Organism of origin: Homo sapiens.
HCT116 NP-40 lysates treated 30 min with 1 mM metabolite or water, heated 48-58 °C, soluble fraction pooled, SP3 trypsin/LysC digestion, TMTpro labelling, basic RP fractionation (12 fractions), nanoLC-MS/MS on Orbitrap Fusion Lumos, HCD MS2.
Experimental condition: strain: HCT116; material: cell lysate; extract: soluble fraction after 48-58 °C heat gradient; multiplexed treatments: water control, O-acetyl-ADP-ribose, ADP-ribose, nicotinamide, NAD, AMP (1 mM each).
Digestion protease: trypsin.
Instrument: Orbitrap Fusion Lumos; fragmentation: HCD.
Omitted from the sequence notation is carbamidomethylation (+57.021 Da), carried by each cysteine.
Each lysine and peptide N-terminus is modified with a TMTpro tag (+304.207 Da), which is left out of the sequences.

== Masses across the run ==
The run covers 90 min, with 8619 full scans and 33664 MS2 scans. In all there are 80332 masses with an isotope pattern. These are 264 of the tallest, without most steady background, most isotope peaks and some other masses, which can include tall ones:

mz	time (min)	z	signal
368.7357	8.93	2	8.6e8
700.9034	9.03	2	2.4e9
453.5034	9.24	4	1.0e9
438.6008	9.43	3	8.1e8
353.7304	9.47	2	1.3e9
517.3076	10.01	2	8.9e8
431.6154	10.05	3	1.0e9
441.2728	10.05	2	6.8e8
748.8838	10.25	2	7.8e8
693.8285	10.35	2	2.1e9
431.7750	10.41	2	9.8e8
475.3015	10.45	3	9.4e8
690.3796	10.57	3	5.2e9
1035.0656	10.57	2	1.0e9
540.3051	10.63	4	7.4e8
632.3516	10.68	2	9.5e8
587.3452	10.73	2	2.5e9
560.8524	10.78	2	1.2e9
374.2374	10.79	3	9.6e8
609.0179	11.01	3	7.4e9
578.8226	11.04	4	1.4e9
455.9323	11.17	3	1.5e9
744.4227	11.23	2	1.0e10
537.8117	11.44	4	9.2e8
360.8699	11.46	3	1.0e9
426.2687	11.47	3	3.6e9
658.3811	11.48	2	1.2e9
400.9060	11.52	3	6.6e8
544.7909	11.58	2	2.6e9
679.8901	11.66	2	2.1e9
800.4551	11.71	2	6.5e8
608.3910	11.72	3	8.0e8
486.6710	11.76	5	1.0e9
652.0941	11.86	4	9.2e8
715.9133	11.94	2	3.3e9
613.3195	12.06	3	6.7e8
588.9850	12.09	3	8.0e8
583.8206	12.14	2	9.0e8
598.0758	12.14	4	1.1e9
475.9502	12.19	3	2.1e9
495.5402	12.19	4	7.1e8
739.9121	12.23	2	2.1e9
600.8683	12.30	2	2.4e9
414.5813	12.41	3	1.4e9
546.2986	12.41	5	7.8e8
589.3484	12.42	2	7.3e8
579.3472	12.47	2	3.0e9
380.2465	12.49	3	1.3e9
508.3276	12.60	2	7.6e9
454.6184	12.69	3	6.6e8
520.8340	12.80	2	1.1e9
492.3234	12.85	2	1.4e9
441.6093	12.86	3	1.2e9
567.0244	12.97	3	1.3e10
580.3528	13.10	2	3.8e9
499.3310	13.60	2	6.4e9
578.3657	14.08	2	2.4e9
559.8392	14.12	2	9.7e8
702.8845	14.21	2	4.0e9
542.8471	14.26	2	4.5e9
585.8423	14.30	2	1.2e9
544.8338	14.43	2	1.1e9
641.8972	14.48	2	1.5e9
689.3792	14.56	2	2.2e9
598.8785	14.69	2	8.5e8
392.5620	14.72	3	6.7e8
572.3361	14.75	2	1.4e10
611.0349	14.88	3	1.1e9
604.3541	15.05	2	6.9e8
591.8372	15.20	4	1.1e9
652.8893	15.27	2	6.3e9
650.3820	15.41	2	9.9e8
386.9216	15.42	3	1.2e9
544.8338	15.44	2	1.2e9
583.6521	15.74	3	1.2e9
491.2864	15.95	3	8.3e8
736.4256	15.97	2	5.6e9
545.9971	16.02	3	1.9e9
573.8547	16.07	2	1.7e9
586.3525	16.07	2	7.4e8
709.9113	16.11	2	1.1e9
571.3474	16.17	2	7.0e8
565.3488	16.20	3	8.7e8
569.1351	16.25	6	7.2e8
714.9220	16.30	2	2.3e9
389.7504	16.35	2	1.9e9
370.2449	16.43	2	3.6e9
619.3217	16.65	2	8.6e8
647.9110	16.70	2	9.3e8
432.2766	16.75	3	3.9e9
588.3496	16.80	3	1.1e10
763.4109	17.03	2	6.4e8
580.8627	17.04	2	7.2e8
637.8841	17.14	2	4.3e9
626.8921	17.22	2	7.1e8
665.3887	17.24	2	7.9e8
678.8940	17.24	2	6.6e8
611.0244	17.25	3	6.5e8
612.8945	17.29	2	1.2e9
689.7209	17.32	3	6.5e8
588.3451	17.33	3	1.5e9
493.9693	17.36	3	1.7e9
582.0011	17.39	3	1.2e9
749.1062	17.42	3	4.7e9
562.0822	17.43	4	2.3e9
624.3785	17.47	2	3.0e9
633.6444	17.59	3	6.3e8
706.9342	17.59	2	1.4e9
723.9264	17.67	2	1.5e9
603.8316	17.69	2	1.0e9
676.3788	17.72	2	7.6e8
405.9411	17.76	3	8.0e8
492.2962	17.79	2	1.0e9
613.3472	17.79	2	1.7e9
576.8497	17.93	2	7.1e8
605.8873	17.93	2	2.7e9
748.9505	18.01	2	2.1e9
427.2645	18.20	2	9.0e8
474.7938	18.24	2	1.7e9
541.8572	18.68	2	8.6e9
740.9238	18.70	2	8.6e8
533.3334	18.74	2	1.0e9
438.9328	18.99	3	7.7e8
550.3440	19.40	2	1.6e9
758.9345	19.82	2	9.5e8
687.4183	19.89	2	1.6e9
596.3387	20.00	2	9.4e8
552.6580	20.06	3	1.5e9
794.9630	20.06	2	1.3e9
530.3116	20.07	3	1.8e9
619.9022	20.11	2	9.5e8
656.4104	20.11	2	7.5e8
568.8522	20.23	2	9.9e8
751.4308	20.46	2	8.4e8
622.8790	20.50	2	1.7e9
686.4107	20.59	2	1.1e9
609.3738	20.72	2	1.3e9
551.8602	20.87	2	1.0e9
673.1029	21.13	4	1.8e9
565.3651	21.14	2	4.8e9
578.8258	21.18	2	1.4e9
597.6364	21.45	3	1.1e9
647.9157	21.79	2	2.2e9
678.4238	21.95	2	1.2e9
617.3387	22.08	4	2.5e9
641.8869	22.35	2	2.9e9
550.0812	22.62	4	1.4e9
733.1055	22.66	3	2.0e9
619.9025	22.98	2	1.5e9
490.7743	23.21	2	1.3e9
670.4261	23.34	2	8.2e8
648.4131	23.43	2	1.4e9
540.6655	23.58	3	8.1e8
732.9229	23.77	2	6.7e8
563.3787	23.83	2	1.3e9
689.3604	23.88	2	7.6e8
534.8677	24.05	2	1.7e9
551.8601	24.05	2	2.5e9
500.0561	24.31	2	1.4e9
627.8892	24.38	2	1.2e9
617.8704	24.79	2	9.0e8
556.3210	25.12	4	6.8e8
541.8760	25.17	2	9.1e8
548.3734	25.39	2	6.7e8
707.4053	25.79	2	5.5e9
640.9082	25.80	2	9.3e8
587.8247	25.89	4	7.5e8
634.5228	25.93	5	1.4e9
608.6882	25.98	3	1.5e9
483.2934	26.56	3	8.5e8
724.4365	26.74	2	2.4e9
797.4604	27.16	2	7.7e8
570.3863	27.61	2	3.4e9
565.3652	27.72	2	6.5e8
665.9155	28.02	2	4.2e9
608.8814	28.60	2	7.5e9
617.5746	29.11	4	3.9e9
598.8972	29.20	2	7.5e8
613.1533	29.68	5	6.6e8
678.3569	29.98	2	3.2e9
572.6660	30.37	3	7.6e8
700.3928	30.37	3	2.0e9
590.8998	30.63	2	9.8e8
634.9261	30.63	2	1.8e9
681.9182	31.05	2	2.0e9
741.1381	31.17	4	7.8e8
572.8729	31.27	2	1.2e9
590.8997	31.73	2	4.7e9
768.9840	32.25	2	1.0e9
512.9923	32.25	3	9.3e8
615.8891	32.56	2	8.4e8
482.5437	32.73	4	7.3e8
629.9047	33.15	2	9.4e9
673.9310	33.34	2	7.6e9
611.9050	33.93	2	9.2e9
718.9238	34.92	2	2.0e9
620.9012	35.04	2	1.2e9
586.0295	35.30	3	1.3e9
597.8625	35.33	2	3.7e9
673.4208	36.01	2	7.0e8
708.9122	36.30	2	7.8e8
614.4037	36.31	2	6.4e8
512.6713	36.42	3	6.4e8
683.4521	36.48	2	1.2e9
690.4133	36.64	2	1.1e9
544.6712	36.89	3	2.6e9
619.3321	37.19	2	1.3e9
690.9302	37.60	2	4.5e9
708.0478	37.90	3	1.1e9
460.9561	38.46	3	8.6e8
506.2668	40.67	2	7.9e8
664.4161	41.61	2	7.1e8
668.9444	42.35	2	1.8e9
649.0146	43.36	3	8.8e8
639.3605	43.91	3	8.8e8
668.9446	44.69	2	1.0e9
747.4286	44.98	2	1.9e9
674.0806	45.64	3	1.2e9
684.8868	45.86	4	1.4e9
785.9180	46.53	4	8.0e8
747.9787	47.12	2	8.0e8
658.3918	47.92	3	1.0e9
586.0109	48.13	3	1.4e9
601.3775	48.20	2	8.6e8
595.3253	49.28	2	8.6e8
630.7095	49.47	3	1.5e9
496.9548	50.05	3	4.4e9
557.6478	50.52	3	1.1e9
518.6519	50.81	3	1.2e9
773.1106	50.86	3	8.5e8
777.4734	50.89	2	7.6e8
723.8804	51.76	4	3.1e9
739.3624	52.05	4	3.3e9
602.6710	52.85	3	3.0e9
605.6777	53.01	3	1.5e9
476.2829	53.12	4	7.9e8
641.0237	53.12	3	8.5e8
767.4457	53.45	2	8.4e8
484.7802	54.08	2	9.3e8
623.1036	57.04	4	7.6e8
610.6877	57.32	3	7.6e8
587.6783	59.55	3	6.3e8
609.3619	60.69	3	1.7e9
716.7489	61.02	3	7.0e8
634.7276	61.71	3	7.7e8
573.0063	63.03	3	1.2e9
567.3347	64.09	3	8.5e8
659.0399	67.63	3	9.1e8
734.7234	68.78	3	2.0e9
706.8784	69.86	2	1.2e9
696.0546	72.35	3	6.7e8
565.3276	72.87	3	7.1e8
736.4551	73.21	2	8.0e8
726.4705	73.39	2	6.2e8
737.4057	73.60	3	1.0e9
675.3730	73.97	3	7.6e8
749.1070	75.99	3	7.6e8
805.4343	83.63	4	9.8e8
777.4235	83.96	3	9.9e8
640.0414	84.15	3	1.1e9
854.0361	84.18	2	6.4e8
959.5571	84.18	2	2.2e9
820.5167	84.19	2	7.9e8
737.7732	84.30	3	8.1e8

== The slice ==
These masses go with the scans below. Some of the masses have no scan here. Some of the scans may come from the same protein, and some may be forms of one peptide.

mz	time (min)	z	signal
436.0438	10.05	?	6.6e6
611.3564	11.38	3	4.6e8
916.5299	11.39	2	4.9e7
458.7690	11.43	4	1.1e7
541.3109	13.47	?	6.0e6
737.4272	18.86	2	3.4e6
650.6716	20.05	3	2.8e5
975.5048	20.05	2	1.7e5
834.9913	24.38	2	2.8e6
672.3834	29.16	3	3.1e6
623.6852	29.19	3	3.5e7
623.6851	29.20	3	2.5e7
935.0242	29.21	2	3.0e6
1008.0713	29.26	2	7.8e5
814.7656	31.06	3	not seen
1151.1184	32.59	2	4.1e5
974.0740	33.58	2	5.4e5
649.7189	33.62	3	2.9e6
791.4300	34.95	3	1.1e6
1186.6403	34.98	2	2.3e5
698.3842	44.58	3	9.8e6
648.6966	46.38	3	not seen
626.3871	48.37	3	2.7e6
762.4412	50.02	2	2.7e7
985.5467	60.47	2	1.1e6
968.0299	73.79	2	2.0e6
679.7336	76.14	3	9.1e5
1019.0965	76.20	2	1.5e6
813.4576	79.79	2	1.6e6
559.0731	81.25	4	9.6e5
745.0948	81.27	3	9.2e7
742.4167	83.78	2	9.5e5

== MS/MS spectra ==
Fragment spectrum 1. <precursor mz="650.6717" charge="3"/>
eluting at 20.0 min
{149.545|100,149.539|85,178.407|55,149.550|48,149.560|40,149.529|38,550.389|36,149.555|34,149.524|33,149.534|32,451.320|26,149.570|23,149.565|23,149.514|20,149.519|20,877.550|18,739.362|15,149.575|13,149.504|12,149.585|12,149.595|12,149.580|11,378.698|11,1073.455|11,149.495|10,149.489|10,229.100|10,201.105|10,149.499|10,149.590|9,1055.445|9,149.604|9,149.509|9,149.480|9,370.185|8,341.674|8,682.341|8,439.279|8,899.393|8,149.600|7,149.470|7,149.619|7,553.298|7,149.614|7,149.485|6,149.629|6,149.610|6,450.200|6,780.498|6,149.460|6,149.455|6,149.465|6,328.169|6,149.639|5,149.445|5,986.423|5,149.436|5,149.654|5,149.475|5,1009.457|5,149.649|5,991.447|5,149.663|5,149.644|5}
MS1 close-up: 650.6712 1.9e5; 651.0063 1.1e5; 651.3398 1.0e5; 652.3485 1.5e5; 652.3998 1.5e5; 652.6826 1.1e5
Peptide: TM[Oxidation]EGCSSPMVVK
Reliability: 99%
Source protein: CUGBP Elav-like family member 1 (CELF1, Q92879)
Identified fragments: 439.279: y(5)++ | 451.320: y(1) | 550.389: y(2) | 553.298: b(2) | 682.341: b(3) | 739.362: b(4) | 780.498: y(4) | 877.550: y(5) | 899.393: b(5) | 986.423: b(6) | 1009.457: b(7)-CH4SO | 1055.445: b(7)-H2O | 1073.455: b(7)

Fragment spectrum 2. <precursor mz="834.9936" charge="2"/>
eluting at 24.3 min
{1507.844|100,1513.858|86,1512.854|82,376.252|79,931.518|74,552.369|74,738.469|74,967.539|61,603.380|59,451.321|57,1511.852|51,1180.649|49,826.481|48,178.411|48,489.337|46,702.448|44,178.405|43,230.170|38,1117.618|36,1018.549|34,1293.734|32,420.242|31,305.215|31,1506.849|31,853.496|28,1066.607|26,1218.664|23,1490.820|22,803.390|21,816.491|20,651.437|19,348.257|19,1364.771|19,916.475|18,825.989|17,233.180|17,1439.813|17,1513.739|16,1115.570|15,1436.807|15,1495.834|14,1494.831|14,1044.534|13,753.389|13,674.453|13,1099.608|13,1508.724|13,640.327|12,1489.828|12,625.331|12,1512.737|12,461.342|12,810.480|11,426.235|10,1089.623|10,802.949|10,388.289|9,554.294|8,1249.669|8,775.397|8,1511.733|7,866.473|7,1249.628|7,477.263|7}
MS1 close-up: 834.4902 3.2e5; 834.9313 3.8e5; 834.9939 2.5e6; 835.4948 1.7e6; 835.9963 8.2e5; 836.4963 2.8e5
Peptide: AINVNDSVTK
Reliability: 99%
Source protein: Adenosylhomocysteinase (AHCY, P23526)
Identified fragments: 305.215: cleaved tag | 348.257: a(1) | 376.252: b(1) | 451.321: y(1) | 461.342: a(2) | 489.337: b(2) | 552.369: y(2) | 603.380: b(3) | 651.437: y(3) | 674.453: a(4) | 702.448: b(4) | 738.469: y(4) | 816.491: b(5) | 825.989: parent-H2O++ | 826.481: parent-NH3++ | 853.496: y(5) | 931.518: b(6) | 967.539: y(6) | 1018.549: b(7) | 1066.607: y(7) | 1089.623: a(8) | 1099.608: b(8)-H2O | 1117.618: b(8) | 1180.649: y(8) | 1218.664: b(9) | 1293.734: y(9)

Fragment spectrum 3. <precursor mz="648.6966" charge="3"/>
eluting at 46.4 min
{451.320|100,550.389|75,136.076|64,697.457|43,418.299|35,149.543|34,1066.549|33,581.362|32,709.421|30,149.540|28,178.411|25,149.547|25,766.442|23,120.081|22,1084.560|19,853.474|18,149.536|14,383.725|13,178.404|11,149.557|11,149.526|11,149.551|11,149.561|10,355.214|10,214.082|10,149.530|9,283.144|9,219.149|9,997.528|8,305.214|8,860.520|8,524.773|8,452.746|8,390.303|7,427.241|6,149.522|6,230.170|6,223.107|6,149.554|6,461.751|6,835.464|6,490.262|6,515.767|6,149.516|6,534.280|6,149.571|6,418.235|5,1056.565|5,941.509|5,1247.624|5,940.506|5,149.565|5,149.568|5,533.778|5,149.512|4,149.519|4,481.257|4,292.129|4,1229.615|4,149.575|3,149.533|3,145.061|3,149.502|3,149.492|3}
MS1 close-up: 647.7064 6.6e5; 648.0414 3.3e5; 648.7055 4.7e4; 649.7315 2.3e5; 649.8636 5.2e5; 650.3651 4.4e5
Peptide: IYQGSSGSYFVK
Reliability: 99%
Source protein: Phosphatidylinositol 4-kinase type 2-alpha (PI4K2A, Q9BTU6)
Identified fragments: 120.081: immonium F | 136.076: immonium Y | 145.061: internal GS | 292.129: internal YQ | 305.214: cleaved tag | 390.303: a(1) | 418.299: b(1) | 451.320: y(1) | 550.389: y(2) | 581.362: b(2) | 697.457: y(3) | 709.421: b(3) | 766.442: b(4) | 835.464: b(5)-H2O | 853.474: b(5) | 860.520: y(4) | 940.506: b(6) | 941.509: b(6) M+1 | 997.528: b(7) | 1056.565: a(8) | 1066.549: b(8)-H2O | 1084.560: b(8) | 1229.615: b(9)-H2O | 1247.624: b(9)

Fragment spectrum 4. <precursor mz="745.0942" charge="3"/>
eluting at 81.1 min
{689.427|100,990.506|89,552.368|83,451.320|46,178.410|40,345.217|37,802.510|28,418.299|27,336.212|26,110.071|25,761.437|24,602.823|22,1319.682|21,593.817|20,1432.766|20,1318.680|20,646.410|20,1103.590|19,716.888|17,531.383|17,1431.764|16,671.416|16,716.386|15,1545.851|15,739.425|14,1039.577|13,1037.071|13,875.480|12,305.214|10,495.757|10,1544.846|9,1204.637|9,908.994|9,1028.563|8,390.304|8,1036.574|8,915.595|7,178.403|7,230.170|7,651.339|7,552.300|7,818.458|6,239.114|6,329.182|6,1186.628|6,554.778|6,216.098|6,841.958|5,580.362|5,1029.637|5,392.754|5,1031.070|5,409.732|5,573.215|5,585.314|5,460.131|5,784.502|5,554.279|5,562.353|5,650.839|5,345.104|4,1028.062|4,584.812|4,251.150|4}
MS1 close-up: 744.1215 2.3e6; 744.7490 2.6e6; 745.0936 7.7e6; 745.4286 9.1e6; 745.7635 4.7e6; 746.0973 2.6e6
Peptide: ILDDGGDLTNLIHTK
Reliability: 99%
Source protein: Adenosylhomocysteinase (AHCY, P23526)
Identified fragments: 110.071: immonium H | 216.098: internal TN | 239.114: internal HT | 251.150: internal IH | 305.214: cleaved tag | 329.182: internal LTN | 336.212: y(3)-H2O++ | 345.104: internal DDGG | 345.217: y(3)++ | 390.304: a(1) | 392.754: y(4)-H2O++ | 418.299: b(1) | 451.320: y(1) | 531.383: b(2) | 552.368: y(2) | 646.410: b(3) | 671.416: y(3)-H2O | 689.427: y(3) | 739.425: parent-NH3+++ | 761.437: b(4) | 784.502: y(4)-H2O | 802.510: y(4) | 818.458: b(5) | 875.480: b(6) | 915.595: y(5) | 990.506: b(7) | 1029.637: y(6) | 1103.590: b(8) | 1186.628: b(9)-H2O | 1204.637: b(9) | 1318.680: b(10) | 1319.682: b(10) M+1 | 1431.764: b(11) | 1432.766: b(11) M+1 | 1544.846: b(12) | 1545.851: b(12) M+1

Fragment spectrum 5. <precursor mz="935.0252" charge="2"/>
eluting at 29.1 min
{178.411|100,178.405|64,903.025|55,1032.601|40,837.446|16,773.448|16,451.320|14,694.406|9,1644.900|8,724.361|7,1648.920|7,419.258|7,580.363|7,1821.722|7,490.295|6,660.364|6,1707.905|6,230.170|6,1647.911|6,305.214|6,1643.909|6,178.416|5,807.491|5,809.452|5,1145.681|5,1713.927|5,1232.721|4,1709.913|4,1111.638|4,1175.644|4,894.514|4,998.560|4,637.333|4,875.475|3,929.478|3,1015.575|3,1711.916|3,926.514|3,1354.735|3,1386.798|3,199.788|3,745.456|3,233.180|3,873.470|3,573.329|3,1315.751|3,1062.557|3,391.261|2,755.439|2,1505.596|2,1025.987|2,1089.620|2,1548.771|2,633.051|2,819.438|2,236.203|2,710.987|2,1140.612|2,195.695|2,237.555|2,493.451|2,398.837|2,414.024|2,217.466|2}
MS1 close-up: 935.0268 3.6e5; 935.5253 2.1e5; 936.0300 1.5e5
Peptide: NAM[Oxidation]SLPQLNEK
Reliability: 99%
Source protein: Cdc42 effector protein 4 (CDC42EP4, Q9H3Q1)
Identified fragments: 305.214: cleaved tag | 391.261: a(1) | 419.258: b(1) | 451.320: y(1) | 490.295: b(2) | 573.329: b(3)-CH4SO | 580.363: y(2) | 637.333: b(3) | 660.364: b(4)-CH4SO | 694.406: y(3) | 724.361: b(4) | 773.448: b(5)-CH4SO | 807.491: y(4) | 809.452: a(5) | 819.438: b(5)-H2O | 837.446: b(5) | 903.025: parent-CH4SO++ | 926.514: parent-NH3++ | 998.560: b(7)-CH4SO | 1015.575: y(6)-NH3 | 1032.601: y(6) | 1062.557: b(7) | 1111.638: b(8)-CH4SO | 1145.681: y(7) | 1175.644: b(8) | 1232.721: y(8) | 1315.751: y(9)-CH4SO | 1354.735: b(10)-CH4SO | 1386.798: y(10)-CH4SO

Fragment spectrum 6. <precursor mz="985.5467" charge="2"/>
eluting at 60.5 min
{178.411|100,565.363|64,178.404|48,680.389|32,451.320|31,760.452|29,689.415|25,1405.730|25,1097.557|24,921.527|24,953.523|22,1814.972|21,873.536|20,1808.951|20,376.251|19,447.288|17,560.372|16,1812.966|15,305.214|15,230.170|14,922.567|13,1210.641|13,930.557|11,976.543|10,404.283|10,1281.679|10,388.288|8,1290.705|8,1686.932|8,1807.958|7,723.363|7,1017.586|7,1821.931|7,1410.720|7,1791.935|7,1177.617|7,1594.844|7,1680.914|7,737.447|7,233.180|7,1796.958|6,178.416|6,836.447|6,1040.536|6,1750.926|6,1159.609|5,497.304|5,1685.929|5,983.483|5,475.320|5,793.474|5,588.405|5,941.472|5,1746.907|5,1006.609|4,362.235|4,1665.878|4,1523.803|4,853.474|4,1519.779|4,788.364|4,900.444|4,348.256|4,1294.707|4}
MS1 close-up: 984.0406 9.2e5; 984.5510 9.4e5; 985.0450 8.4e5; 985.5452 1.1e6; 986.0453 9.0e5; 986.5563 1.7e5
Peptide: AALEALGSCLN[Deamidated]NK
Reliability: 99%
Source protein: Serine hydroxymethyltransferase, mitochondrial (SHMT2, P34897)
Identified fragments: 305.214: cleaved tag | 348.256: a(1) | 376.251: b(1) | 447.288: b(2) | 451.320: y(1) | 560.372: b(3) | 565.363: y(2) | 680.389: y(3) | 689.415: b(4) | 760.452: b(5) | 793.474: y(4) | 873.536: b(6) | 930.557: b(7) | 976.543: parent-H2O++ | 1017.586: b(8) | 1040.536: y(6) | 1097.557: y(7) | 1159.609: b(9)-H2O | 1177.617: b(9) | 1210.641: y(8) | 1281.679: y(9) | 1290.705: b(10) | 1405.730: b(11) | 1410.720: y(10) | 1519.779: b(12) | 1523.803: y(11) | 1594.844: y(12)

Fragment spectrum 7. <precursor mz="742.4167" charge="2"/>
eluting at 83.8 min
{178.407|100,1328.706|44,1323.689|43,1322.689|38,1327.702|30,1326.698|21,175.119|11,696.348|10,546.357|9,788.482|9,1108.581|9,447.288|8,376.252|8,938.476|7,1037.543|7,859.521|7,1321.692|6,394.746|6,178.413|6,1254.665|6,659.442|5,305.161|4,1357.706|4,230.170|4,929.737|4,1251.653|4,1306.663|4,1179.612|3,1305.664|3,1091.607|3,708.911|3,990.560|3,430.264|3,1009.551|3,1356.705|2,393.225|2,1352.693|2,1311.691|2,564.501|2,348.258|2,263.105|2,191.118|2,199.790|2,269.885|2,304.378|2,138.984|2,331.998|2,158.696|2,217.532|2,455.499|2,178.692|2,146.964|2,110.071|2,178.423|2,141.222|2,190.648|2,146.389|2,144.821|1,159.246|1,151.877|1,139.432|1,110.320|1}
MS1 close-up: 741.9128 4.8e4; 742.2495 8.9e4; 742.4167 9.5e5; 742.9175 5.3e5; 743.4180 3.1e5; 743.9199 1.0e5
Peptide: AAVLEAMTAFR
Reliability: 99%
Source protein: Delta-aminolevulinic acid dehydratase (ALAD, P13716)
Identified fragments: 175.119: y(1) | 305.161: y(2)-NH3 | 348.258: a(1) | 376.252: b(1) | 393.225: y(3) | 447.288: b(2) | 546.357: b(3) | 659.442: b(4) | 696.348: y(6) | 788.482: b(5) | 859.521: b(6) | 938.476: y(8) | 990.560: b(7) | 1037.543: y(9) | 1091.607: b(8) | 1108.581: y(10)

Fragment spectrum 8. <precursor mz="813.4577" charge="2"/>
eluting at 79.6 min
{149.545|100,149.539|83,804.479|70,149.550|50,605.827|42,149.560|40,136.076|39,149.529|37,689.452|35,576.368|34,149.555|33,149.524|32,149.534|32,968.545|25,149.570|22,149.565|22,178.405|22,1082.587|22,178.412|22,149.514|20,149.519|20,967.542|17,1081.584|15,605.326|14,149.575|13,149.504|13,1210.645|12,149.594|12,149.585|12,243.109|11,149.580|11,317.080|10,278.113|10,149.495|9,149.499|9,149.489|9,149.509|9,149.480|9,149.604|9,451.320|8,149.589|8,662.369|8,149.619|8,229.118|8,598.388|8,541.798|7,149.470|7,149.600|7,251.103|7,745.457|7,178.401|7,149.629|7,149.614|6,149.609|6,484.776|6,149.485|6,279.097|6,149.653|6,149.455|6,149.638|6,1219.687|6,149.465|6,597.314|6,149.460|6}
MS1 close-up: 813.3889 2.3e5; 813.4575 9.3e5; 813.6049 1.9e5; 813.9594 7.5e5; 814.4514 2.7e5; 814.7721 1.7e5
Peptide: TGLIDYNQLALT
Reliability: 65%
Source protein: Serine hydroxymethyltransferase, mitochondrial (SHMT2, P34897), if the peptide is right
Identified fragments: 136.076: immonium Y | 576.368: b(3) | 689.452: b(4) | 804.479: b(5) | 967.542: b(6) | 1081.584: b(7)

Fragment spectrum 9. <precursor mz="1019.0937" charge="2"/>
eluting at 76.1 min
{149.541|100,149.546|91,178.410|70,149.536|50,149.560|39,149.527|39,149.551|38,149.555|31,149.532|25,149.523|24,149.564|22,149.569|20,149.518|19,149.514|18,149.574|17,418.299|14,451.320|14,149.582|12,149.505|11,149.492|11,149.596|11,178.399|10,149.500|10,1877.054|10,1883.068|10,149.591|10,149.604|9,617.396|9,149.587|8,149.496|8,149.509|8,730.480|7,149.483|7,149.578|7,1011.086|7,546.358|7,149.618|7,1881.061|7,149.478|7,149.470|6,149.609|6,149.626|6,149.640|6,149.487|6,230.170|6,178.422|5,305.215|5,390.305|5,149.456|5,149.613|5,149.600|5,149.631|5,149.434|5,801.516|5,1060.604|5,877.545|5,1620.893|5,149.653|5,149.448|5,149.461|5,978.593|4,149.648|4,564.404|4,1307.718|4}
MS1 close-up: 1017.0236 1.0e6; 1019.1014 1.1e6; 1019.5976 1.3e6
Peptide: IQALAEETAQNLK
Reliability: 90%
Source protein: Exocyst complex component 8 (EXOC8, Q8IYI6)
Identified fragments: 305.215: cleaved tag | 390.305: a(1) | 418.299: b(1) | 451.320: y(1) | 546.358: b(2) | 564.404: y(2) | 617.396: b(3) | 730.480: b(4) | 801.516: b(5) | 877.545: y(5) | 978.593: y(6) | 1307.718: y(9)

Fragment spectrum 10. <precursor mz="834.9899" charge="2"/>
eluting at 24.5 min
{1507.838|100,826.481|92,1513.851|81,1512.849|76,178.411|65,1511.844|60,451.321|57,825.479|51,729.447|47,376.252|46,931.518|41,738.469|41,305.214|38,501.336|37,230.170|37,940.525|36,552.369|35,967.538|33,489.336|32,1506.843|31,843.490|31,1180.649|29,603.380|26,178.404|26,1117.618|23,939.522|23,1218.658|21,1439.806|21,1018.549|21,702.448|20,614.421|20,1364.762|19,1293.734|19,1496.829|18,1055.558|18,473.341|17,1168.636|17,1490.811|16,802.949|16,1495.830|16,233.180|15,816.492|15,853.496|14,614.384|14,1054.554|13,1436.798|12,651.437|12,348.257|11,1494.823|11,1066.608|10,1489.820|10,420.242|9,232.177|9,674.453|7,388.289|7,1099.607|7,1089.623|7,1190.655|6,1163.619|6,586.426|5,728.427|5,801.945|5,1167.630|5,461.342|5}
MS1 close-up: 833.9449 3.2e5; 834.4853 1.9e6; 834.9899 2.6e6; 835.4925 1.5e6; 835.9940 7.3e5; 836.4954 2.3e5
The same precursor as scan 2 and at about the same time. Shared peaks include that scan's y(2), y(3), y(4), y(5), y(6), y(7), y(8) and y(9).
Peptide: AINVNDSVTK
Reliability: 99%
Source protein: Adenosylhomocysteinase (AHCY, P23526)
Identified fragments: 305.214: cleaved tag | 348.257: a(1) | 376.252: b(1) | 451.321: y(1) | 461.342: a(2) | 489.336: b(2) | 552.369: y(2) | 603.380: b(3) | 651.437: y(3) | 674.453: a(4) | 702.448: b(4) | 738.469: y(4) | 816.492: b(5) | 826.481: parent-NH3++ | 853.496: y(5) | 931.518: b(6) | 967.538: y(6) | 1018.549: b(7) | 1066.608: y(7) | 1089.623: a(8) | 1099.607: b(8)-H2O | 1117.618: b(8) | 1163.619: y(8)-NH3 | 1180.649: y(8) | 1218.658: b(9) | 1293.734: y(9)

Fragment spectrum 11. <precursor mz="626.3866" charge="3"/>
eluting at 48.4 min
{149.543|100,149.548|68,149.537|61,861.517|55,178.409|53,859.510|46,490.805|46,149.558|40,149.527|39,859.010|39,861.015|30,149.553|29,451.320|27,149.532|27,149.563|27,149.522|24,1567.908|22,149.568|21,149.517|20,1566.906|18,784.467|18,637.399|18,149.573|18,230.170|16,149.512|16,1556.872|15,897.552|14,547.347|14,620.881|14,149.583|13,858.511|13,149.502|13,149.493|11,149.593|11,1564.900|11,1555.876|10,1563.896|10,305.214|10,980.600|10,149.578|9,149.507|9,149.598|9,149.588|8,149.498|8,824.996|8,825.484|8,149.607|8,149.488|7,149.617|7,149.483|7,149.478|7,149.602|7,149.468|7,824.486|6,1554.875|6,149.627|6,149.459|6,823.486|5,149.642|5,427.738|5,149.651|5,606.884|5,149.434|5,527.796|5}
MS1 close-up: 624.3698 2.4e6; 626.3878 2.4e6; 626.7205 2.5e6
Peptide: KQDIFWK
Reliability: 90%
Source protein: Tight junction protein ZO-3 (TJP3, O95049)
Identified fragments: 305.214: cleaved tag | 451.320: y(1) | 490.805: b(3)++ | 547.347: b(4)++ | 620.881: b(5)++ | 637.399: y(2) | 784.467: y(3) | 897.552: y(4) | 980.600: b(3)

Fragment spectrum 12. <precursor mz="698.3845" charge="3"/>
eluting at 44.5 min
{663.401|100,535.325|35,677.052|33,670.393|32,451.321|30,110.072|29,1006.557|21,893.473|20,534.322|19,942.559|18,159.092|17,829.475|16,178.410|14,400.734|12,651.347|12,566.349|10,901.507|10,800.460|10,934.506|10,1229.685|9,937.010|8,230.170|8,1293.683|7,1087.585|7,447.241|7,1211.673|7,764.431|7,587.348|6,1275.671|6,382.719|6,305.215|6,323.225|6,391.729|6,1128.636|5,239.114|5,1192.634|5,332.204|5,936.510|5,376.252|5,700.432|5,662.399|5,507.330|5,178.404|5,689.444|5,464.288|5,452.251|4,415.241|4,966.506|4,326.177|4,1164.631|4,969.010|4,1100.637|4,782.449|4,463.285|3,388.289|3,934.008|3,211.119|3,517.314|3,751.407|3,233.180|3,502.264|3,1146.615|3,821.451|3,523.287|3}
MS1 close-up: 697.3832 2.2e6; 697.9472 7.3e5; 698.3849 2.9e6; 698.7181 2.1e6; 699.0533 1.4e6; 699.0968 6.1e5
Peptide: M[Oxidation]AQIELWTHPDK
Reliability: 99%
Source protein: Adenosylhomocysteinase (AHCY, P23526)
Identified fragments: 110.072: immonium H | 159.092: immonium W | 211.119: internal TH-CO | 239.114: internal TH | 305.215: cleaved tag | 332.204: y(3)++ | 391.729: y(4)-H2O++ | 400.734: y(4)++ | 451.321: y(1) | 452.251: b(1) | 523.287: b(2) | 566.349: y(2) | 587.348: b(3)-CH4SO | 651.347: b(3) | 663.401: y(3) | 677.052: parent-CH4SO+++ | 700.432: b(4)-CH4SO | 764.431: b(4) | 782.449: y(4)-H2O | 800.460: y(4) | 821.451: y(11)++ | 829.475: b(5)-CH4SO | 893.473: b(5) | 901.507: y(5) | 942.559: b(6)-CH4SO | 1006.557: b(6) | 1087.585: y(6) | 1128.636: b(7)-CH4SO | 1192.634: b(7) | 1229.685: b(8)-CH4SO | 1275.671: b(8)-H2O | 1293.683: b(8)

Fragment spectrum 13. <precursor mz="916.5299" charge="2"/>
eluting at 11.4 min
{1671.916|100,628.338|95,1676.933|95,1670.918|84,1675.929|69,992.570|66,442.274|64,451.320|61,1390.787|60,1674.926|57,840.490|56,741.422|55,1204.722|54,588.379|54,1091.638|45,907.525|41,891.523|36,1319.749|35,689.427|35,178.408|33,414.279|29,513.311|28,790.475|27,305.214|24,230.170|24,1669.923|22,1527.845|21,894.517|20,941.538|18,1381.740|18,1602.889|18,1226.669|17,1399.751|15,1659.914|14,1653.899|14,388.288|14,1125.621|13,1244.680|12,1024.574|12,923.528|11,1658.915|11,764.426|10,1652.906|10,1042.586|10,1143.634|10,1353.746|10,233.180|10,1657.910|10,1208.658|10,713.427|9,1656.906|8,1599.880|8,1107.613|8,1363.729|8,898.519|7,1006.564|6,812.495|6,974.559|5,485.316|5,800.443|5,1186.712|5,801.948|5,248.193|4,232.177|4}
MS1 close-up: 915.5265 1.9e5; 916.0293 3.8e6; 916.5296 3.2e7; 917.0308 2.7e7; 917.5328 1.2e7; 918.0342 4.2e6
Peptide: HADIVTTTTHK
Reliability: 99%
Source protein: Serine hydroxymethyltransferase, mitochondrial (SHMT2, P34897)
Identified fragments: 305.214: cleaved tag | 414.279: a(1) | 442.274: b(1) | 451.320: y(1) | 485.316: a(2) | 513.311: b(2) | 588.379: y(2) | 628.338: b(3) | 689.427: y(3) | 713.427: a(4) | 741.422: b(4) | 790.475: y(4) | 812.495: a(5) | 840.490: b(5) | 891.523: y(5) | 907.525: parent-H2O++ | 923.528: b(6)-H2O | 941.538: b(6) | 974.559: y(6)-H2O | 992.570: y(6) | 1024.574: b(7)-H2O | 1042.586: b(7) | 1091.638: y(7) | 1125.621: b(8)-H2O | 1143.634: b(8) | 1186.712: y(8)-H2O | 1204.722: y(8) | 1226.669: b(9)-H2O | 1244.680: b(9) | 1319.749: y(9) | 1353.746: a(10) | 1363.729: b(10)-H2O | 1381.740: b(10) | 1390.787: y(10)

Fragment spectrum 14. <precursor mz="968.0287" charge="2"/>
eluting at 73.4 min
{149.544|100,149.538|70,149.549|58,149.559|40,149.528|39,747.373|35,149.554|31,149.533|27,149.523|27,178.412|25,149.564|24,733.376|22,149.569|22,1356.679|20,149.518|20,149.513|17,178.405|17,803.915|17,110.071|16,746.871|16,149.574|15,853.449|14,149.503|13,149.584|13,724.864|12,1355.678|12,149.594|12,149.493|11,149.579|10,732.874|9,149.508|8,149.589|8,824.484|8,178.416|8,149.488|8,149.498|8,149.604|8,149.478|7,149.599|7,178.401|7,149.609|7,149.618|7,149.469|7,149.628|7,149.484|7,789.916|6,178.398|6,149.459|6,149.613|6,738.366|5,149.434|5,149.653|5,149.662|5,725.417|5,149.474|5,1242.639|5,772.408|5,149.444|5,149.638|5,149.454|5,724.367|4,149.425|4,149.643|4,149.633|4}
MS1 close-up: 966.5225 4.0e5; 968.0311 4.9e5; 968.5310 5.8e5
Peptide: GYSLVSGGTDNHLVLV
Reliability: 45%
Source protein: Serine hydroxymethyltransferase, mitochondrial (SHMT2, P34897), if the peptide is right
Identified fragments: 110.071: immonium H | 725.417: b(4) | 738.366: b(12)-NH3++ | 746.871: b(12)++ | 824.484: b(5) | 1355.678: b(11) | 1356.679: b(11) M+1

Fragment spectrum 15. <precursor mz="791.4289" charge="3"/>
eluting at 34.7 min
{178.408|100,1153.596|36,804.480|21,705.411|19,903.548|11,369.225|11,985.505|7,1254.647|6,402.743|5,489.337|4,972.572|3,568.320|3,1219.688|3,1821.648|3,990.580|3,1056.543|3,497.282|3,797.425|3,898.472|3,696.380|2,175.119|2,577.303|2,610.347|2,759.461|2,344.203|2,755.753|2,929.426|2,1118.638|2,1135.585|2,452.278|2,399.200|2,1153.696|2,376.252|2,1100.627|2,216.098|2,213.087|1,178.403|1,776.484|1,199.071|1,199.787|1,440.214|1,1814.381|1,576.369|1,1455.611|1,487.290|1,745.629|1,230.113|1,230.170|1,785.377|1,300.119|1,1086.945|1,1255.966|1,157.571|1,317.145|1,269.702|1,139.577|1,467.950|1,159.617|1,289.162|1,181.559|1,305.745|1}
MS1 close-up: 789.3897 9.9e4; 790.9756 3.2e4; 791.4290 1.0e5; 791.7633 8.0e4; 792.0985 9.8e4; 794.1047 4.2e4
Peptide: AISEVVSQTPASTTQAGAPPR
Reliability: 99%
Source protein: Calpastatin (CAST, P20810)
Identified fragments: 175.119: y(1) | 216.098: internal SQ | 230.113: internal QT | 317.145: internal SQT | 369.225: y(3) | 376.252: b(1) | 489.337: b(2) | 497.282: y(5) | 568.320: y(6) | 576.369: b(3) | 577.303: y(12)++ | 696.380: y(7) | 705.411: b(4) | 776.484: a(5) | 797.425: y(8) | 804.480: b(5) | 898.472: y(9) | 903.548: b(6) | 972.572: b(7)-H2O | 985.505: y(10) | 990.580: b(7) | 1056.543: y(11) | 1100.627: b(8)-H2O | 1118.638: b(8) | 1135.585: y(12)-H2O | 1153.596: y(12) | 1219.688: b(9) | 1254.647: y(13)

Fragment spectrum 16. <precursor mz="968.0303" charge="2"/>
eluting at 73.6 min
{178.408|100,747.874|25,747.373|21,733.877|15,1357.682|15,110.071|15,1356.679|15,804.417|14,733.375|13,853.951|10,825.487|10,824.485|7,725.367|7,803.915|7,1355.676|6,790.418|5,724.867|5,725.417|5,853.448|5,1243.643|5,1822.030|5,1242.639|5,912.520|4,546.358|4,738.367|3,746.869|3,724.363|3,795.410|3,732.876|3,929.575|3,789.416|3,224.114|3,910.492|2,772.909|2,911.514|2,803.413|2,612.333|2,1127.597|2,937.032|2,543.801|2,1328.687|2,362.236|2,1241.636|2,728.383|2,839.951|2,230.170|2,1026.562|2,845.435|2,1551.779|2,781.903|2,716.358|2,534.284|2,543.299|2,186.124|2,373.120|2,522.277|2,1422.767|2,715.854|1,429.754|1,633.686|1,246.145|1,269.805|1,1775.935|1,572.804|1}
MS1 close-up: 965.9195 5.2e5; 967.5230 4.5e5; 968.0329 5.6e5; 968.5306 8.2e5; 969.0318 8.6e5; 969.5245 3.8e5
Peptide: GYSLVSGGTDNHLVLV
Reliability: 90%
Source protein: Serine hydroxymethyltransferase, mitochondrial (SHMT2, P34897)
Identified fragments: 110.071: immonium H | 362.236: b(1) | 612.333: b(3) | 725.417: b(4) | 738.367: b(12)-NH3++ | 746.869: b(12)++ | 803.413: b(13)++ | 824.485: b(5) | 910.492: y(8) | 911.514: b(6) | 1241.636: b(10) | 1355.676: b(11)

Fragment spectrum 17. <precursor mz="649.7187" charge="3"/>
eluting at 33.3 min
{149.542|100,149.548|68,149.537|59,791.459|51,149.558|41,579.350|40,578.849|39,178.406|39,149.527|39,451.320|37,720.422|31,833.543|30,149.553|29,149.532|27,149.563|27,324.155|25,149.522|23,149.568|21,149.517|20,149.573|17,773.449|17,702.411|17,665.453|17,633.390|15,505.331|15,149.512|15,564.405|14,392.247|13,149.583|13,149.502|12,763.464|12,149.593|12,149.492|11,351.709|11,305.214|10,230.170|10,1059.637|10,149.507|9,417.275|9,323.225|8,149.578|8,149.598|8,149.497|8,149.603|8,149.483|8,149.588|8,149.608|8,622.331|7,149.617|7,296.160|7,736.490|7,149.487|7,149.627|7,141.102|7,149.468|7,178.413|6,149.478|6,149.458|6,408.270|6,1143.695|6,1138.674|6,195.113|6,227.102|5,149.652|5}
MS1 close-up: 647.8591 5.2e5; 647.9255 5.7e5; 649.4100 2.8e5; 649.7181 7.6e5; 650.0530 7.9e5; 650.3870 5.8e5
Peptide: SIQSAPPEPATLK
Reliability: 99%
Source protein: Calpastatin (CAST, P20810)
Identified fragments: 305.214: cleaved tag | 324.155: internal PPE | 392.247: b(1) | 408.270: y(5)-H2O++ | 417.275: y(5)++ | 451.320: y(1) | 505.331: b(2) | 564.405: y(2) | 578.849: y(8)++ | 579.350: y(8)++ M+1 | 633.390: b(3) | 665.453: y(3) | 702.411: b(4)-H2O | 720.422: b(4) | 736.490: y(4) | 763.464: a(5) | 773.449: b(5)-H2O | 791.459: b(5) | 833.543: y(5) | 1059.637: y(7) | 1138.674: y(8)-H2O

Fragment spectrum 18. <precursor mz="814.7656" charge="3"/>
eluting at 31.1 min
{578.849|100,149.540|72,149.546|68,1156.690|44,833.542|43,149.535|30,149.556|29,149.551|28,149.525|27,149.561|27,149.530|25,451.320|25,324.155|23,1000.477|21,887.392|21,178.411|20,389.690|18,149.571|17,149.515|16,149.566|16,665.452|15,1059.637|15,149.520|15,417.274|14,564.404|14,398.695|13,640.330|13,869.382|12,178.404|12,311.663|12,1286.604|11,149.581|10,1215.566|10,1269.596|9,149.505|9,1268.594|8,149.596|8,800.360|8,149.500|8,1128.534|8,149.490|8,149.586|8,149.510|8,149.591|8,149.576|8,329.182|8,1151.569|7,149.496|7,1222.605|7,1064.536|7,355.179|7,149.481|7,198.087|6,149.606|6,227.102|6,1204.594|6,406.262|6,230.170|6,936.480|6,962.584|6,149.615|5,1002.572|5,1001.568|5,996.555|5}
Relative to scan 17, the neutral mass is about 495.14 Da heavier. Shared peaks include that scan's y(1), y(2), y(3), y(5), y(5)++, y(7) and y(8)++. Moved by the same mass: that scan's b(1) to 887.392 (b(5) here), b(2) to 1000.477 (b(6) here), b(3) to 1128.534 (b(7) here), b(4) to 1215.566 (b(8) here), b(5) to 1286.604 (b(9) here).
Peptide: TSM[Oxidation]CSIQSAPPEPATLK
Reliability: 99%
Source protein: Calpastatin (CAST, P20810)
Identified fragments: 324.155: internal PPE | 329.182: internal SIQ | 406.262: b(1) | 417.274: y(5)++ | 451.320: y(1) | 564.404: y(2) | 578.849: y(8)++ | 640.330: b(3) | 665.452: y(3) | 800.360: b(4) | 833.542: y(5) | 869.382: b(5)-H2O | 887.392: b(5) | 936.480: b(6)-CH4SO | 962.584: y(6) | 1000.477: b(6) | 1059.637: y(7) | 1064.536: b(7)-CH4SO | 1128.534: b(7) | 1151.569: b(8)-CH4SO | 1156.690: y(8) | 1215.566: b(8) | 1222.605: b(9)-CH4SO | 1268.594: b(9)-H2O | 1269.596: b(9)-H2O M+1 | 1286.604: b(9)

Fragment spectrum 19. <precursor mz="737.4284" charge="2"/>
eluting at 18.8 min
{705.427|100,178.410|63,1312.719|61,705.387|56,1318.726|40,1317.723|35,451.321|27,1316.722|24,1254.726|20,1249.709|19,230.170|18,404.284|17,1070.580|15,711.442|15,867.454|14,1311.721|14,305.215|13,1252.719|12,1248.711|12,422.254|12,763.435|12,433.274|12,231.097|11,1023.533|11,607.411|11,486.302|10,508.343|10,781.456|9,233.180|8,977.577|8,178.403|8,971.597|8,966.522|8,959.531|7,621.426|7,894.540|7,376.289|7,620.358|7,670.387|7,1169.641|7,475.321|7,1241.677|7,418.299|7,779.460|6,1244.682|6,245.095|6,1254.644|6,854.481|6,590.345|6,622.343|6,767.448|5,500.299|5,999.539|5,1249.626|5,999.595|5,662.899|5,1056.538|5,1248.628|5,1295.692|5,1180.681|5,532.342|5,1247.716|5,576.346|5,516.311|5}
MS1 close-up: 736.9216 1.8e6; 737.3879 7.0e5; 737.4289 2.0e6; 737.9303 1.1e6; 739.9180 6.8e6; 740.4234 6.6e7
Peptide: VAGYGDVGK
Reliability: 99%
Source protein: Adenosylhomocysteinase (AHCY, P23526)
Identified fragments: 305.215: cleaved tag | 376.289: a(1) | 404.284: b(1) | 451.321: y(1) | 475.321: b(2) | 508.343: y(2) | 532.342: b(3) | 607.411: y(3) | 779.460: y(5) | 867.454: b(6) | 966.522: b(7) | 999.539: y(7) | 1070.580: y(8)

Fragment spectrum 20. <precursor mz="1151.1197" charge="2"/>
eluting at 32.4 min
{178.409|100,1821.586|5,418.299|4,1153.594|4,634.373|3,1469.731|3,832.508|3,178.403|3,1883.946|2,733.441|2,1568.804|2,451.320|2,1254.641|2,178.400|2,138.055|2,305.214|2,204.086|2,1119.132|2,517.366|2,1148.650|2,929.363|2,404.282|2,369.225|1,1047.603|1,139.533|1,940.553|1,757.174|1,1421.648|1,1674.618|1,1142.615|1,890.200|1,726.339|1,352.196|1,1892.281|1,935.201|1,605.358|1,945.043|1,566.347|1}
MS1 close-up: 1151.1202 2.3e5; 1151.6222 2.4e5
Compared with scan 15, the neutral mass is about 71.04 Da lighter. Shared peaks include scan 15's y(3), y(12) and y(13). Moved by the same mass: that scan's b(2) to 418.299 (b(1) here), b(4) to 634.373 (b(3) here), b(5) to 733.441 (b(4) here), b(6) to 832.508 (b(5) here), b(8) to 1047.603 (b(7) here).
Peptide: ISEVVSQTPASTTQAGAPPR
Reliability: 90%
Source protein: Calpastatin (CAST, P20810)
Identified fragments: 305.214: cleaved tag | 352.196: y(3)-NH3 | 369.225: y(3) | 418.299: b(1) | 634.373: b(3) | 733.441: b(4) | 832.508: b(5) | 1047.603: b(7) | 1142.615: parent-NH3++ | 1148.650: b(8) | 1153.594: y(12) | 1254.641: y(13) | 1469.731: y(15) | 1568.804: y(16) | 1883.946: y(19)

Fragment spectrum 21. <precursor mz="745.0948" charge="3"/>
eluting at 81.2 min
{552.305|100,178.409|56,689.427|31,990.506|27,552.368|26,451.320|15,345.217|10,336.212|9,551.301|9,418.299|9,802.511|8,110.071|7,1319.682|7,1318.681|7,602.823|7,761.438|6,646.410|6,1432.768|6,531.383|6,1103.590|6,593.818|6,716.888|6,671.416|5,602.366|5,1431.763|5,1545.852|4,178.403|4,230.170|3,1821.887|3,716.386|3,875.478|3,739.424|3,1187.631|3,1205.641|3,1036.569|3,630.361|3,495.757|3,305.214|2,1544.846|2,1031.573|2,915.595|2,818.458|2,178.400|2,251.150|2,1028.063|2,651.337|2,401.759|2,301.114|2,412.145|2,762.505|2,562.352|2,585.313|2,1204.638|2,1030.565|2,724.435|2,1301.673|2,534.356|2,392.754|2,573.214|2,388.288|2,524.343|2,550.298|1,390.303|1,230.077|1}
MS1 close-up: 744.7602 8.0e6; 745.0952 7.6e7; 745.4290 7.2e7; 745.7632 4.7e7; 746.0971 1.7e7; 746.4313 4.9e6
Same precursor as scan 4 and at about the same time. Shared peaks include scan 4's b(11), b(12), y(1), y(2), y(3), y(3)++, y(4) and y(5).
Peptide: ILDDGGDLTNLIHTK
Reliability: 99%
Source protein: Adenosylhomocysteinase (AHCY, P23526)
Identified fragments: 110.071: immonium H | 230.077: internal DGG | 251.150: internal IH | 305.214: cleaved tag | 336.212: y(3)-H2O++ | 345.217: y(3)++ | 390.303: a(1) | 392.754: y(4)-H2O++ | 401.759: y(4)++ | 418.299: b(1) | 451.320: y(1) | 531.383: b(2) | 534.356: y(2)-H2O | 552.368: y(2) | 646.410: b(3) | 671.416: y(3)-H2O | 689.427: y(3) | 739.424: parent-NH3+++ | 761.438: b(4) | 802.511: y(4) | 818.458: b(5) | 875.478: b(6) | 915.595: y(5) | 990.506: b(7) | 1103.590: b(8) | 1204.638: b(9) | 1318.681: b(10) | 1319.682: b(10) M+1 | 1431.763: b(11) | 1432.768: b(11) M+1 | 1544.846: b(12)

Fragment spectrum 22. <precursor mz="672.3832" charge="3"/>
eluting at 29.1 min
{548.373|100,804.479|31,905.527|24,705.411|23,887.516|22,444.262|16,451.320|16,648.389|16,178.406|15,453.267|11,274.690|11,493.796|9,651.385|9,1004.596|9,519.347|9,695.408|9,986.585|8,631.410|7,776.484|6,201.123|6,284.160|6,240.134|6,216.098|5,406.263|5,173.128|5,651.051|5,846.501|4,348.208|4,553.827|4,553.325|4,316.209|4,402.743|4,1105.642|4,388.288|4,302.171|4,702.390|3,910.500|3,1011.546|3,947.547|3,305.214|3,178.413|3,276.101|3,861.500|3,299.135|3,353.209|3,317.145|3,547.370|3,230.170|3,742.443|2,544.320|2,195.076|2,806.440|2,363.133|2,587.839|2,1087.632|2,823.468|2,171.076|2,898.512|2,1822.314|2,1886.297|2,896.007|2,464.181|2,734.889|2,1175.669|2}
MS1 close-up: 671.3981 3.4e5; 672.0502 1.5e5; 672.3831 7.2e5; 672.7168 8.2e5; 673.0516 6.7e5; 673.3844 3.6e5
Peptide: TIEGVTVTSQM[Oxidation]PK
Reliability: 99%
Source protein: AP-3 complex subunit mu-2 (AP3M2, P53677)
Identified fragments: 173.128: internal VT-CO | 201.123: internal VT | 216.098: internal SQ | 274.690: y(2)++ | 276.101: internal QM[Oxidation] | 284.160: internal TVT-H2O | 299.135: internal TSQ-H2O | 302.171: internal TVT | 305.214: cleaved tag | 316.209: y(3)-CH4SO++ | 317.145: internal TSQ | 348.208: y(3)++ | 363.133: internal SQM[Oxidation] | 406.263: b(1) | 451.320: y(1) | 464.181: internal TSQM[Oxidation] | 519.347: b(2) | 548.373: y(2) | 631.410: y(3)-CH4SO | 648.389: b(3) | 651.051: parent-CH4SO+++ | 651.385: parent-CH4SO+++ M+1 | 695.408: y(3) | 705.411: b(4) | 776.484: a(5) | 804.479: b(5) | 806.440: y(4)-NH3 | 823.468: y(4) | 846.501: y(5)-CH4SO | 887.516: b(6)-H2O | 905.527: b(6) | 910.500: y(5) | 947.547: y(6)-CH4SO | 986.585: b(7)-H2O | 1004.596: b(7) | 1011.546: y(6) | 1087.632: b(8)-H2O | 1105.642: b(8)

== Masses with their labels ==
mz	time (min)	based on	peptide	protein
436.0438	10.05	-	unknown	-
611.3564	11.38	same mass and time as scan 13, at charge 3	HADIVTTTTHK	SHMT2
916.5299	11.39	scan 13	HADIVTTTTHK	SHMT2
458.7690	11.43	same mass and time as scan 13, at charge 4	HADIVTTTTHK	SHMT2
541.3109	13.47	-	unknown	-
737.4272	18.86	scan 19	VAGYGDVGK	AHCY
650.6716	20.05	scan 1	TM[Oxidation]EGCSSPMVVK	CELF1
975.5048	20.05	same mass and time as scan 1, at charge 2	TM[Oxidation]EGCSSPMVVK	CELF1
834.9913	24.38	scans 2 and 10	AINVNDSVTK	AHCY
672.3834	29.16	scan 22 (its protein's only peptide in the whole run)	TIEGVTVTSQM[Oxidation]PK	AP3M2 (rests on one peptide)
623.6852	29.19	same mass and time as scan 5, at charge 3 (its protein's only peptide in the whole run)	NAM[Oxidation]SLPQLNEK	CDC42EP4 (rests on one peptide)
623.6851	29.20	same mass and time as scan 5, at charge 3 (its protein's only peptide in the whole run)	NAM[Oxidation]SLPQLNEK	CDC42EP4 (rests on one peptide)
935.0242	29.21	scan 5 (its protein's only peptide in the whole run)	NAM[Oxidation]SLPQLNEK	CDC42EP4 (rests on one peptide)
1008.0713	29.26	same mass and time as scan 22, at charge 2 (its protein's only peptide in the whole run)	TIEGVTVTSQM[Oxidation]PK	AP3M2 (rests on one peptide)
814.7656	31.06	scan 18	TSM[Oxidation]CSIQSAPPEPATLK	CAST
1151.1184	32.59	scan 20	ISEVVSQTPASTTQAGAPPR	CAST
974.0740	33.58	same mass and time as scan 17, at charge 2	SIQSAPPEPATLK	CAST
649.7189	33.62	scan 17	SIQSAPPEPATLK	CAST
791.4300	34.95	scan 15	AISEVVSQTPASTTQAGAPPR	CAST
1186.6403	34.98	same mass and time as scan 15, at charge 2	AISEVVSQTPASTTQAGAPPR	CAST
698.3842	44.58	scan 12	M[Oxidation]AQIELWTHPDK	AHCY
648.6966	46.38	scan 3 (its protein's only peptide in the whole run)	IYQGSSGSYFVK	PI4K2A (rests on one peptide)
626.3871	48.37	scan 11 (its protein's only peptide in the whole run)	KQDIFWK	TJP3 (rests on one peptide)
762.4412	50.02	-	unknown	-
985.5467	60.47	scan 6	AALEALGSCLN[Deamidated]NK	SHMT2
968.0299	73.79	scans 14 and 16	GYSLVSGGTDNHLVLV	SHMT2
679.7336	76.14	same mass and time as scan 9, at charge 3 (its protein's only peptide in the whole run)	IQALAEETAQNLK	EXOC8 (rests on one peptide)
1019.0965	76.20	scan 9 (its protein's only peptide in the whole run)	IQALAEETAQNLK	EXOC8 (rests on one peptide)
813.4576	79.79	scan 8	TGLIDYNQLALT (uncertain)	SHMT2, if the peptide is right
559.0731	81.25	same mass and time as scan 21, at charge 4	ILDDGGDLTNLIHTK	AHCY
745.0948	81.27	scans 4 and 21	ILDDGGDLTNLIHTK	AHCY
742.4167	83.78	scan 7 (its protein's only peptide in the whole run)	AAVLEAMTAFR	ALAD (rests on one peptide)

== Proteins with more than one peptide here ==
- Scans 2, 4, 10, 12, 19 and 21: 4 peptides of Adenosylhomocysteinase (AHCY, P23526). These scans cover residues 128-142, 177-186, 218-226 and 367-378 of its 432 residues.
- Scans 6, 13 and 16: 3 peptides of Serine hydroxymethyltransferase, mitochondrial (SHMT2, P34897). These scans cover residues 83-95, 270-280 and 369-384 of its 504 residues. Scans 8 and 14 may belong here too.
- Scans 15, 17, 18 and 20: 4 peptides of Calpastatin (CAST, P20810). These scans cover residues 410-426 and 538-558 of its 708 residues.